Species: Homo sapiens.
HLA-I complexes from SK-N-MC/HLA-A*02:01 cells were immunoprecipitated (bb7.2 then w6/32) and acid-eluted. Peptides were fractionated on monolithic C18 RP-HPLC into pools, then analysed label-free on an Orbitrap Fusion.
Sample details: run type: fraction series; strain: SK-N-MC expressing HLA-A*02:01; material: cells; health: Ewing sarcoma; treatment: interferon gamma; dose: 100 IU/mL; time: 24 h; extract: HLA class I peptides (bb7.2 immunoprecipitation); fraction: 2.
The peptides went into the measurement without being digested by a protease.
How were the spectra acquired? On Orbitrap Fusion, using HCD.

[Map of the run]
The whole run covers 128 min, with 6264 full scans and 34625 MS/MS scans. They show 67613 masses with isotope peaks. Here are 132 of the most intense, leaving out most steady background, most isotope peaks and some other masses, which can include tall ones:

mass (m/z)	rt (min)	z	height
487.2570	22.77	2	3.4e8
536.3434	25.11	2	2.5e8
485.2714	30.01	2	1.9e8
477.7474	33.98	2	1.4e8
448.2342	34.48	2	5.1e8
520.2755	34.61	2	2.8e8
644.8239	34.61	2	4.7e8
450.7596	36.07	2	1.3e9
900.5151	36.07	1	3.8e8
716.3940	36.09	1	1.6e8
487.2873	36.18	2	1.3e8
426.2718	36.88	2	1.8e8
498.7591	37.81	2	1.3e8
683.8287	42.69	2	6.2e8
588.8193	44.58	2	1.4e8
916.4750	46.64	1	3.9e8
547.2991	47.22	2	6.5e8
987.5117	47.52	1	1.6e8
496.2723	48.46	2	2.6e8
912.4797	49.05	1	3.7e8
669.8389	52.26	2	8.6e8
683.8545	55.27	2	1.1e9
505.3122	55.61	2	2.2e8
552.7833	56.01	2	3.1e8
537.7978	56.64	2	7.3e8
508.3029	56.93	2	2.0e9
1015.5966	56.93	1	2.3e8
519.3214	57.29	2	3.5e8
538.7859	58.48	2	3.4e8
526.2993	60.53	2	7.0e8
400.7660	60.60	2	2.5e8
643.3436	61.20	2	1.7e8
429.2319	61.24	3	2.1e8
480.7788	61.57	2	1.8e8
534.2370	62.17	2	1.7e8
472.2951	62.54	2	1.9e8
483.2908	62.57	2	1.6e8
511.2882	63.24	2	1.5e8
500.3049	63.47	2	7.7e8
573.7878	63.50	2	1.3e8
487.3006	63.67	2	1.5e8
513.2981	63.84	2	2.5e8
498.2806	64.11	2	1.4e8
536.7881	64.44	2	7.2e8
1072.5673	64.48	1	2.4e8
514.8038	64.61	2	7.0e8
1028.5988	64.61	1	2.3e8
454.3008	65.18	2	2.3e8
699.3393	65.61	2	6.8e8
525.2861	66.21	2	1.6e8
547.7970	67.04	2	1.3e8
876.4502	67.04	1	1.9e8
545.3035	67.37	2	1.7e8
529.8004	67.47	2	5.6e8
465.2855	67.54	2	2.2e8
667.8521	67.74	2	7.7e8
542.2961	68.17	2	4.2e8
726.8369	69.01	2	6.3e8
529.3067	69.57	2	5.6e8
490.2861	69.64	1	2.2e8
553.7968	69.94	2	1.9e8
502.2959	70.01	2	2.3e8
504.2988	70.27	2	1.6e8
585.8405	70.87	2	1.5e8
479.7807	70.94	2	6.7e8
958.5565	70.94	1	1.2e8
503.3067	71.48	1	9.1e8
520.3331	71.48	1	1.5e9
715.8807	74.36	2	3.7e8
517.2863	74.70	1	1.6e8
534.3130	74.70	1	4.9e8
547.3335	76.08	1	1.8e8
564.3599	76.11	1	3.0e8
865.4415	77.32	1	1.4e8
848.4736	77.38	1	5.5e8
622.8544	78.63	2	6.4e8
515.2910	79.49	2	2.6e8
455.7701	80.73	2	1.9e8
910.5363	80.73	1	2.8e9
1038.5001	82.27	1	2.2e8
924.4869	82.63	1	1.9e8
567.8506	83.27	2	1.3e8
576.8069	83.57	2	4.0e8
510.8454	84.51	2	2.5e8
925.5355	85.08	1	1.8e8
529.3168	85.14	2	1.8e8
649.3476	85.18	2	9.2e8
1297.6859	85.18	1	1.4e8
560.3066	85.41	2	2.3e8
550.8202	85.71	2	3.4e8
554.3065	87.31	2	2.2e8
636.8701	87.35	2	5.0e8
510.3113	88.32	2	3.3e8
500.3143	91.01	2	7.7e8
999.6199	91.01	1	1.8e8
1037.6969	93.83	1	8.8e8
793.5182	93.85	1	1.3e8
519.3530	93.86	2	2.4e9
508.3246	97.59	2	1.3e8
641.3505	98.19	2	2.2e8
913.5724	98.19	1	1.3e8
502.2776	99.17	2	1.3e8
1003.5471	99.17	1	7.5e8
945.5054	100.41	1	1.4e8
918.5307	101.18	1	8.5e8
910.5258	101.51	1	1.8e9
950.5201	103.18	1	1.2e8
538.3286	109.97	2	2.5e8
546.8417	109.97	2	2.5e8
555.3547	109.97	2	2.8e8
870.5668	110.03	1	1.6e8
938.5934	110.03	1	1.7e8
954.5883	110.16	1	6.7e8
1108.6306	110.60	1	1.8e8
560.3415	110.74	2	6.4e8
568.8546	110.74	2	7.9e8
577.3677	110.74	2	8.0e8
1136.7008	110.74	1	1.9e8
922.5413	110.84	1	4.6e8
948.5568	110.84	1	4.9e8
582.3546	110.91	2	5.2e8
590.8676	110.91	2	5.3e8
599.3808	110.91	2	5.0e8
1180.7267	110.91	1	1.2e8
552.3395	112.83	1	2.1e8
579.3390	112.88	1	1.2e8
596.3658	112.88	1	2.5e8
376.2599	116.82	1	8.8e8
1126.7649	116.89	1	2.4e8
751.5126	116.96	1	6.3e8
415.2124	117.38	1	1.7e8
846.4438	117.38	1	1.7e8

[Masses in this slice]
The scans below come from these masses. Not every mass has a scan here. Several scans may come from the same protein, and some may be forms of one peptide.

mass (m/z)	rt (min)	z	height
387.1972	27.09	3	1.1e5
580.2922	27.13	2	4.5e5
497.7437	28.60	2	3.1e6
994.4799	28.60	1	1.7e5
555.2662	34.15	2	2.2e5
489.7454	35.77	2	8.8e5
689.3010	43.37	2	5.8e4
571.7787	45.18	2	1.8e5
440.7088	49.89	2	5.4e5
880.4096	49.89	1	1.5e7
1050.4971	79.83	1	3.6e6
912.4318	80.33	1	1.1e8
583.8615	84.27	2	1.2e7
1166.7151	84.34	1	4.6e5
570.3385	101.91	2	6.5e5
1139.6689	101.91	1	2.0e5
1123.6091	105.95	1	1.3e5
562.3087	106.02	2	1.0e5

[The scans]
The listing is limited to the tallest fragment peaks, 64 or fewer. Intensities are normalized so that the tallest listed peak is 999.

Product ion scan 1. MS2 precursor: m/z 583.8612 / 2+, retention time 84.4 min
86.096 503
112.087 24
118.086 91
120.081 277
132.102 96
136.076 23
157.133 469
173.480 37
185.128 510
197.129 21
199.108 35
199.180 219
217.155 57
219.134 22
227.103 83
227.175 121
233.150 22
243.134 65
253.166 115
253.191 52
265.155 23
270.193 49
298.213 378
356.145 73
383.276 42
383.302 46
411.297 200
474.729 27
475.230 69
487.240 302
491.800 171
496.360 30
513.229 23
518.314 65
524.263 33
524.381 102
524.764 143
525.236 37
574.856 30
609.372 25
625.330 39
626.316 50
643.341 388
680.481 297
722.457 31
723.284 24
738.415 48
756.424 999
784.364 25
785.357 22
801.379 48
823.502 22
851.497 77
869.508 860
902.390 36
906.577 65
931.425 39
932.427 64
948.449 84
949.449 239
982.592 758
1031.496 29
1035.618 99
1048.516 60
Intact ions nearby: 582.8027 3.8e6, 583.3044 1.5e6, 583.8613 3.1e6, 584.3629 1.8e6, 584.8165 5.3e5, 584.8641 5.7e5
Matched peaks: y1 +L = 132.10 | y4 +PEE = 487.24 | y5 +R = 643.34 | y6 +L = 756.42 | y7 +I = 869.51 | y8 +L = 982.59 | y8++ = 491.80 | b2 +AL = 185.13 | b3 +L = 298.21 | b4 +I = 411.30 | b5 +L = 524.38 | b6 +R = 680.48 | b8 +PE = 906.58 | b9 +E = 1035.62 | b9++ = 518.31 | y2-H2O = 243.13 | y5-H2O = 625.33 | y5-NH3 = 626.32 | y6-H2O = 738.42 | y7-H2O = 851.50 | a2 = 157.13 | a4 = 383.30 | parent-H2O++ = 574.86 | internal PE-CO = 199.11 | internal LL-CO = 199.18 | internal PE = 227.10 | internal LL = 227.18 | internal LR = 270.19 | internal PEE = 356.15 | internal ILR = 383.28 | internal LILR = 496.36 | L/I immonium = 86.10 | R-NH3 immonium = 112.09
Match: ALLILRPEEL, very high
From: ATP-dependent RNA helicase DDX18 (DDX18, Q9NVP1)

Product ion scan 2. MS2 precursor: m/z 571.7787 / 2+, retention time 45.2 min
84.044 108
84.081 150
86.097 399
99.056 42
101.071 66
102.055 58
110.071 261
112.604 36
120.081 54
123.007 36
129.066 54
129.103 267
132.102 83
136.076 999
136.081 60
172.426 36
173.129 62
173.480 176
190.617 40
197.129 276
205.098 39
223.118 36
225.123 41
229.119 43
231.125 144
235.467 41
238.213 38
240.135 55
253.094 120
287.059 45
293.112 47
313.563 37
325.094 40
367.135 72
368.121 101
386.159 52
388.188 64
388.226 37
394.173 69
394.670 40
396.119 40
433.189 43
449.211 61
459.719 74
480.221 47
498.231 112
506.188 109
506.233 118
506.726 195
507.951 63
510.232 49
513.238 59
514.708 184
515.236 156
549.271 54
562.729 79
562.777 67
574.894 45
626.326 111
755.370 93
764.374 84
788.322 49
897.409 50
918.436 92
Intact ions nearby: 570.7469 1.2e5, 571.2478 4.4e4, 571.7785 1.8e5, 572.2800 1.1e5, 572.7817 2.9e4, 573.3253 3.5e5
Matched peaks: y1 +L = 132.10 | y4 +HDN = 498.23 | y5 +K = 626.33 | y6 +E = 755.37 | y7 +Y = 918.44 | y7++ = 459.72 | b2 +(pyro)-QI = 225.12 | b3 +Y = 388.19 | b7 = 897.41 | b7++ = 449.21 | b8++ +N = 506.23 | y2-NH3 = 229.12 | y4-H2O = 480.22 | b6-H2O = 764.37 | a1 = 84.04 | a2 = 197.13 | parent-H2O++ = 562.78 | internal HD = 253.09 | internal YE = 293.11 | internal HDN = 367.14 | internal EKHD = 510.23 | K-NH3 immonium = 84.08 | L/I immonium = 86.10 | Q immonium = 101.07 | E immonium = 102.06 | H immonium = 110.07 | Y immonium = 136.08
Match: (pyro)-QIYEKHDNL, very high
From: DNA replication licensing factor MCM3 (MCM3, P25205)

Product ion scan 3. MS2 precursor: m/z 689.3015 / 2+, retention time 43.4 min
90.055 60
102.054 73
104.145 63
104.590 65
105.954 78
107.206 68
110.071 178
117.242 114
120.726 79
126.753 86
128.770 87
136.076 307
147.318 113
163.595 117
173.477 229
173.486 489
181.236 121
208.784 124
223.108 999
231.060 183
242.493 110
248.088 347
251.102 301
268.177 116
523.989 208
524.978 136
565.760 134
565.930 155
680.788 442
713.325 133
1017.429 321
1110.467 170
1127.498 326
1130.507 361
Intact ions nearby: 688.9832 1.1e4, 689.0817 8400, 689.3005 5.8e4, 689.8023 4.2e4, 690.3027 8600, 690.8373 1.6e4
Matched peaks: -
Match: not identified

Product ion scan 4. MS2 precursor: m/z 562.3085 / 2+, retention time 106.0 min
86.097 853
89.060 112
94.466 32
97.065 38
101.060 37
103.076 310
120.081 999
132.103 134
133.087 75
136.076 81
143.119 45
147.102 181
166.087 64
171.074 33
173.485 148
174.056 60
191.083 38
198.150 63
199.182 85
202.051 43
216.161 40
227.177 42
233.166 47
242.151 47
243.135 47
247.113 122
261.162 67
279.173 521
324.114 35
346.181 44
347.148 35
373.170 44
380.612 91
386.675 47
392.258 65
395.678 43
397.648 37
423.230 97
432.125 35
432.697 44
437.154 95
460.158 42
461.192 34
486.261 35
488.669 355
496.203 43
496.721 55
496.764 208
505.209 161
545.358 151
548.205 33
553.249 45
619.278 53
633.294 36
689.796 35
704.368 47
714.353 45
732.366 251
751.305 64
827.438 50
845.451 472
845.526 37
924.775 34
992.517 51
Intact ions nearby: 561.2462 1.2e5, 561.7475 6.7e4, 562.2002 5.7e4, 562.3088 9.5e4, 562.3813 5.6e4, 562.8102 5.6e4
Matched peaks: y1 +L = 132.10 | y2 +F = 279.17 | y3 +I = 392.26 | b2 +VM(ox) = 247.11 | b3 +V = 346.18 | b6 +SEG = 619.28 | b7 +I = 732.37 | b8 +I = 845.45 | b9 +F = 992.52 | y2-H2O = 261.16 | b7-H2O = 714.35 | b8-H2O = 827.44 | a7 = 704.37 | internal II-CO = 199.18 | internal II = 227.18 | L/I immonium = 86.10 | F immonium = 120.08
Match: VM(ox)VSEGIIFL, very high
From: DNA replication licensing factor MCM3 (MCM3, P25205)

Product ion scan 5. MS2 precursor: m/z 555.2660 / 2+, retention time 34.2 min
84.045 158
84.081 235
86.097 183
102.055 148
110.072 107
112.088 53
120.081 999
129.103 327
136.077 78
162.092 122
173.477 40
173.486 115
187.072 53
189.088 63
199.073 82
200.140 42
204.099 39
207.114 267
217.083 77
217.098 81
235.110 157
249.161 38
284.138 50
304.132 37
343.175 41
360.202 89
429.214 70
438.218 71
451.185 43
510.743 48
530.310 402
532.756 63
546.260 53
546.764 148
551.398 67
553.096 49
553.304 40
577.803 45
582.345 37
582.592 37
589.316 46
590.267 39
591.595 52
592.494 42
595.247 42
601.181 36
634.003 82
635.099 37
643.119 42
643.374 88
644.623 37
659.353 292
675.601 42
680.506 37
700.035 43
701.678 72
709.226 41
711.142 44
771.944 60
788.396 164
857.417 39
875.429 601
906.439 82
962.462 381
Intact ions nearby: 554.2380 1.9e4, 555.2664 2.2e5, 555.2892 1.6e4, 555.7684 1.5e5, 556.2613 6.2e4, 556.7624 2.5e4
Matched peaks: y2 +NA = 204.10 | y3 +R = 360.20 | y5 +GL = 530.31 | y6 +E = 659.35 | y7 +E = 788.40 | y8 +S = 875.43 | y8++ = 438.22 | y9 +S = 962.46 | b2 +FS = 235.11 | b4 +SE = 451.19 | b8 = 906.44 | b9++ +N = 510.74 | y2-NH3 = 187.07 | y3-NH3 = 343.18 | y8-H2O = 857.42 | y8-H2O++ = 429.21 | b2-H2O = 217.10 | b3-H2O = 304.13 | a2 = 207.11 | parent-H2O++ = 546.26 | internal SE-CO = 189.09 | internal SE-H2O = 199.07 | internal SE = 217.08 | E-H2O immonium = 84.05 | L/I immonium = 86.10 | E immonium = 102.06 | R-NH3 immonium = 112.09 | F immonium = 120.08
Match: FSSEEGLRNA, very high
From: SRA stem-loop-interacting RNA-binding protein, mitochondrial (SLIRP, Q9GZT3)

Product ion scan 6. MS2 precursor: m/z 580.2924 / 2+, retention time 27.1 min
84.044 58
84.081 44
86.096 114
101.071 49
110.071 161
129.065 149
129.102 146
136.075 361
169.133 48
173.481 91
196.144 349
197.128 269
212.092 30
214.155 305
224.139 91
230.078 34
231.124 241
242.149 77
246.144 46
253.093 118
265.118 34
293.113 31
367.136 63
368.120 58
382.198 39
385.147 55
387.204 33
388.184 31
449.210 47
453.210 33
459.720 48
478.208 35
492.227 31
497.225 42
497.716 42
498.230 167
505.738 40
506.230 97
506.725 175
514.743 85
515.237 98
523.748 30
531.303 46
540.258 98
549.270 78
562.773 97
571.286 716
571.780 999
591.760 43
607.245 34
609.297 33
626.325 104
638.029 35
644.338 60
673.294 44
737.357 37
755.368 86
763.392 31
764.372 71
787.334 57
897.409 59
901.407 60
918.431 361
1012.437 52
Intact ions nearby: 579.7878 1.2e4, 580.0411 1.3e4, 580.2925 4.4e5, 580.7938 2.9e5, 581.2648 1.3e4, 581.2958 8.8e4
Relative to scan 2, the neutral mass is about 17.03 Da heavier. The peaks in common include scan 2's y4, y5, y6, y7 and y7++. Shifted by that mass, divided by the ion's charge: that scan's b2 to 242.15, b8++ to 514.74.
Matched peaks: y2 +NL = 246.14 | y4 +HD = 498.23 | y5 +K = 626.33 | y6 +E = 755.37 | y7 +Y = 918.43 | y7++ = 459.72 | b2 +QI = 242.15 | b8++ = 514.74 | y5-NH3 = 609.30 | y6-H2O = 737.36 | y7-NH3 = 901.41 | b2-H2O = 224.14 | b3-H2O = 387.20 | b3-NH3 = 388.18 | b5-H2O = 644.34 | b7-NH3 = 897.41 | b7-NH3++ = 449.21 | b8-H2O++ = 505.74 | b8-NH3++ = 506.23 | a1 = 101.07 | a2 = 214.16 | parent-H2O++ = 571.29 | parent-NH3++ = 571.78 | internal DN = 230.08 | internal HD = 253.09 | internal YE-CO = 265.12 | internal YE = 293.11 | internal HDN = 367.14 | E-H2O immonium = 84.04 | K-NH3 immonium = 84.08 | L/I immonium = 86.10 | H immonium = 110.07 | Y immonium = 136.08
Match: QIYEKHDNL, very high
From: DNA replication licensing factor MCM3 (MCM3, P25205)

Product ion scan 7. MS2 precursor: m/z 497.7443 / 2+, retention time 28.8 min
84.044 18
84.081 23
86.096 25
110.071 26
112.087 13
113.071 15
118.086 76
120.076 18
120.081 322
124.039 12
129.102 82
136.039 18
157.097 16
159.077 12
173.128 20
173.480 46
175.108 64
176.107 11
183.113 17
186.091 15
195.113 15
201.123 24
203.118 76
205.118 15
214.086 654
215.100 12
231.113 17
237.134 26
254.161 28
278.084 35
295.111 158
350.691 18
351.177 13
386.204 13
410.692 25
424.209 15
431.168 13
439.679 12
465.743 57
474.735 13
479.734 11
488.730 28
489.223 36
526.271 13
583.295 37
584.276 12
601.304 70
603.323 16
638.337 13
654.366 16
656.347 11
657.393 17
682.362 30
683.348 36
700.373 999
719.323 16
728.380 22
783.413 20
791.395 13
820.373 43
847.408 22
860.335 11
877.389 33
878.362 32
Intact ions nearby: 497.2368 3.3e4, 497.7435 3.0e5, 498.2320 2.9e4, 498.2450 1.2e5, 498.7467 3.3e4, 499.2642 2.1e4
Matched peaks: y1 +V = 118.09 | y2 +G = 175.11 | y6 = 603.32 | y7 +P = 700.37 | y7++ = 350.69 | y8 +M(ox) = 847.41 | y8++ = 424.21 | b2 +FM(ox) = 295.11 | b6 = 719.32 | b7 +T = 820.37 | b7++ = 410.69 | b8 +G = 877.39 | y2-H2O = 157.10 | y7-H2O = 682.36 | y7-NH3 = 683.35 | y8-CH4SO = 783.41 | b2-CH4SO = 231.11 | parent-CH4SO++ = 465.74 | internal GT = 159.08 | internal PR = 254.16 | internal PRNGT = 526.27 | internal PRNGTG = 583.30 | R-NH3 immonium = 112.09 | F immonium = 120.08
Match: FM(ox)PRNGTGV, very high
From: ATP-dependent RNA helicase DDX18 (DDX18, Q9NVP1)

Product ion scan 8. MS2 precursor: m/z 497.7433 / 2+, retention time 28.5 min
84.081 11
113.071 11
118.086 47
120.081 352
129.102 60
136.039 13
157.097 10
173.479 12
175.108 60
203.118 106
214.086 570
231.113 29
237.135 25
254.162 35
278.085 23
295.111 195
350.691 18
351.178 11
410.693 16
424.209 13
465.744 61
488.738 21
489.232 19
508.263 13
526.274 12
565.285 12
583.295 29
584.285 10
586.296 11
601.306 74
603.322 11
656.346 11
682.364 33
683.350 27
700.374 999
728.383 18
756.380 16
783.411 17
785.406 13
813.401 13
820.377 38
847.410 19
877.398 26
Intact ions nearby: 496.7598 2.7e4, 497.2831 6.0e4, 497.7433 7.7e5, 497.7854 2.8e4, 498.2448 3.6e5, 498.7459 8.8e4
The same precursor as scan 7 and at about the same time. The peaks in common include scan 7's b8, y1, y2, y6, y7, y7++, y8 and y8++.
Matched peaks: y1 +V = 118.09 | y2 +G = 175.11 | y6 = 603.32 | y7 +P = 700.37 | y7++ = 350.69 | y8 +M(ox) = 847.41 | y8++ = 424.21 | b2 +FM(ox) = 295.11 | b7 = 820.38 | b7++ = 410.69 | b8 +G = 877.40 | y2-H2O = 157.10 | y6-NH3 = 586.30 | y7-H2O = 682.36 | y7-NH3 = 683.35 | y8-CH4SO = 783.41 | b2-CH4SO = 231.11 | b7-CH4SO = 756.38 | b8-CH4SO = 813.40 | parent-CH4SO++ = 465.74 | parent-H2O++ = 488.74 | parent-NH3++ = 489.23 | internal PR = 254.16 | internal PRNGT = 526.27 | internal PRNGTG = 583.30 | F immonium = 120.08
Match: FM(ox)PRNGTGV, very high
From: ATP-dependent RNA helicase DDX18 (DDX18, Q9NVP1)

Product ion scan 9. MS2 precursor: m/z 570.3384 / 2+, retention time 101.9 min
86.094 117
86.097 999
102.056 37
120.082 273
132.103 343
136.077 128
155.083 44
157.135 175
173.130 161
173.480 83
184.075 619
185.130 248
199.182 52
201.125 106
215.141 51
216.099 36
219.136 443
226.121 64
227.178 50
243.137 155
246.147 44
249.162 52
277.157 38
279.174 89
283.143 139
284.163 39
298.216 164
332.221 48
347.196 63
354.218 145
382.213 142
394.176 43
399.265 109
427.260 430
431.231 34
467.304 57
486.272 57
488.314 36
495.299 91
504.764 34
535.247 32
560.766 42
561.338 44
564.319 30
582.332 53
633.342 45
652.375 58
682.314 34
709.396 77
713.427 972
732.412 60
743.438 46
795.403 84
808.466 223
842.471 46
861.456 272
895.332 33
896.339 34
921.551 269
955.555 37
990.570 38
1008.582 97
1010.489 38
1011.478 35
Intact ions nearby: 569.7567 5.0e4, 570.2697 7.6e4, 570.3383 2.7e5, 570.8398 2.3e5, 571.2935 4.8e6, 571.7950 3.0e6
Matched peaks: y1 +I = 132.10 | y2 +S = 219.14 | y3 +L = 332.22 | y5 +GV = 488.31 | y8 +PGA = 713.43 | y9 +E = 842.47 | y10 +L = 955.56 | b2 +AL = 185.13 | b3 +L = 298.22 | b4 +E = 427.26 | b7 +PGA = 652.38 | b8 +G = 709.40 | b9 +V = 808.47 | b10 +L = 921.55 | b11 +S = 1008.58 | y2-H2O = 201.13 | b11-H2O = 990.57 | a2 = 157.14 | a4 = 399.27 | parent-H2O++ = 561.34 | internal PG = 155.08 | internal LL-CO = 199.18 | internal LE-CO = 215.14 | internal PGA = 226.12 | internal LL = 227.18 | internal LE = 243.14 | internal PGAG = 283.14 | internal PGAGV = 382.21 | internal PGAGVL = 495.30 | L/I immonium = 86.10 | E immonium = 102.06
Match: ALLEPGAGVLSI, very high
From: MPN domain-containing protein (MPND, Q8N594)
Probably co-isolated: YLEEFITNI/2 at m/z 571.29, with y2 = 246.15 | b2 = 277.16 | y3 = 347.20 | b4 = 535.25 | b5 = 682.31 | b6 = 795.40 | b8 = 1010.49

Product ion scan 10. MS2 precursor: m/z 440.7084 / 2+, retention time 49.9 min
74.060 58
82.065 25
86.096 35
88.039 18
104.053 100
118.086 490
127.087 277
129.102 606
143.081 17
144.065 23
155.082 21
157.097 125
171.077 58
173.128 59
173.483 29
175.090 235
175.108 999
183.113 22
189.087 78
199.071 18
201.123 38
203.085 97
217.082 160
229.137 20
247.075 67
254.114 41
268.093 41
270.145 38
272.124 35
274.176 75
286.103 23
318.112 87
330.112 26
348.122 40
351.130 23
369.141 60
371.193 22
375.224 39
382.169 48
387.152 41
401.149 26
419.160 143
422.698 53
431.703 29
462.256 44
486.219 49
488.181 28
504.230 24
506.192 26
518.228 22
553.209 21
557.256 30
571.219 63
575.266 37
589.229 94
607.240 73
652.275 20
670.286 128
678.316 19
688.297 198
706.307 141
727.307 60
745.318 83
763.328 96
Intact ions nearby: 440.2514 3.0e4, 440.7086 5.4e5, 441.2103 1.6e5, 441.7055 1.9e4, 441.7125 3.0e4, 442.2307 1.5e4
Matched peaks: y1 +V = 118.09 | y2 +G = 175.11 | y3 +V = 274.18 | y4 +T = 375.22 | y5 +S = 462.26 | b2 +AM = 203.09 | b3 +D = 318.11 | b4 +T = 419.16 | b5 +S = 506.19 | b6 +T = 607.24 | b7 +V = 706.31 | b8 +G = 763.33 | y2-H2O = 157.10 | b4-H2O = 401.15 | b5-H2O = 488.18 | b6-H2O = 589.23 | b7-H2O = 688.30 | b8-H2O = 745.32 | a2 = 175.09 | a7 = 678.32 | parent-H2O++ = 431.70 | internal TS-H2O = 171.08 | internal TV-CO = 173.13 | internal TV-H2O = 183.11 | internal TS = 189.09 | internal DT-H2O = 199.07 | internal TV = 201.12 | internal DT = 217.08 | internal MD = 247.08 | internal MDT-H2O = 330.11 | internal MDT = 348.12 | T immonium = 74.06 | D immonium = 88.04 | M immonium = 104.05
Match: AMDTSTVGV, very high
From: Protein transport protein Sec31A (SEC31A, O94979)

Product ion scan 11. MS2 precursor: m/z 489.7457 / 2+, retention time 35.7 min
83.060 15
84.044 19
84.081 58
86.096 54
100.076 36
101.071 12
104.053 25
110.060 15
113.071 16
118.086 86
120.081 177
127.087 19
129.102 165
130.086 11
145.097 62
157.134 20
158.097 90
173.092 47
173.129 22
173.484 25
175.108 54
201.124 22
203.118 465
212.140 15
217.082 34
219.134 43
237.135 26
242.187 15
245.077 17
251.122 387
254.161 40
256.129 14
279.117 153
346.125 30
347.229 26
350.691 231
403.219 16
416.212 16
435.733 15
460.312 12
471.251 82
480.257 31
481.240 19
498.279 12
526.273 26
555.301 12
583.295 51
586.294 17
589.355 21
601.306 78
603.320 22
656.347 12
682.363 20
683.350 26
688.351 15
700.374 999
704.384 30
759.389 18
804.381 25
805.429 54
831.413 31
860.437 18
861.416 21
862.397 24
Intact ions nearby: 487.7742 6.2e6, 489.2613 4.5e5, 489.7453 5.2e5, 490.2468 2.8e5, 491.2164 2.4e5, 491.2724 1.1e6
Relative to scan 8, this peptide measures about 16.00 Da lighter. Shared peaks include that scan's y1, y2, y6, y7 and y7++. Moved by the same mass, divided by the ion's charge: scan 8's b2 to 279.12, b7 to 804.38, y8 to 831.41, y8++ to 416.21.
Matched peaks: y1 +V = 118.09 | y2 +G = 175.11 | y6 = 603.32 | y7 +P = 700.37 | y7++ = 350.69 | y8 +M = 831.41 | y8++ = 416.21 | b2 +FM = 279.12 | b7 = 804.38 | y1-H2O = 100.08 | y6-NH3 = 586.29 | y7-H2O = 682.36 | y7-NH3 = 683.35 | a2 = 251.12 | internal PR = 254.16 | internal PRNGT = 526.27 | internal PRNGTG = 583.30 | M immonium = 104.05 | F immonium = 120.08
Match: FMPRNGTGV, very high
From: ATP-dependent RNA helicase DDX18 (DDX18, Q9NVP1)
Probably co-isolated: ATTDELKTV/2 at m/z 489.26, with b2 = 173.09 | y2 = 219.13 | y3 = 347.23 | y4 = 460.31 | y5 = 589.36 | y6 = 704.38 | b7 = 759.39 | y7 = 805.43 | b8 = 860.44

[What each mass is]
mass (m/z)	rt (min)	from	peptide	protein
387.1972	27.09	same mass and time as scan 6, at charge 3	QIYEKHDNL	MCM3
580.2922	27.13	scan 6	QIYEKHDNL	MCM3
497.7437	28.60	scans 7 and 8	FM(ox)PRNGTGV	DDX18
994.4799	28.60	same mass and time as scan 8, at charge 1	FM(ox)PRNGTGV	DDX18
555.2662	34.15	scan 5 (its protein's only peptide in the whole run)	FSSEEGLRNA	SLIRP (rests on one peptide)
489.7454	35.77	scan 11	FMPRNGTGV	DDX18
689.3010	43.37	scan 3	no label	-
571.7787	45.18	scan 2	(pyro)-QIYEKHDNL	MCM3
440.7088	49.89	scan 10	AMDTSTVGV	SEC31A
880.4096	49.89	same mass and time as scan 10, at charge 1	AMDTSTVGV	SEC31A
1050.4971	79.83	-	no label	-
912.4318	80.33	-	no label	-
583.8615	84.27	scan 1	ALLILRPEEL	DDX18
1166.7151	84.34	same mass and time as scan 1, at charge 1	ALLILRPEEL	DDX18
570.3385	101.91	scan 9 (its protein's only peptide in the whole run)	ALLEPGAGVLSI	MPND (rests on one peptide)
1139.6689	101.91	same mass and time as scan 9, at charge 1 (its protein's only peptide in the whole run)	ALLEPGAGVLSI	MPND (rests on one peptide)
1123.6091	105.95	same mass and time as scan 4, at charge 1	VM(ox)VSEGIIFL	MCM3
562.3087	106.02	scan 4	VM(ox)VSEGIIFL	MCM3

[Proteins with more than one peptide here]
- Scans 1, 7, 8 and 11: 2 peptides of ATP-dependent RNA helicase DDX18 (DDX18, Q9NVP1). These scans cover residues 246-254 and 526-535 of its 670 residues.
- Scans 2, 4 and 6: 2 peptides of DNA replication licensing factor MCM3 (MCM3, P25205). These scans cover residues 543-551 and 798-807 of its 808 residues.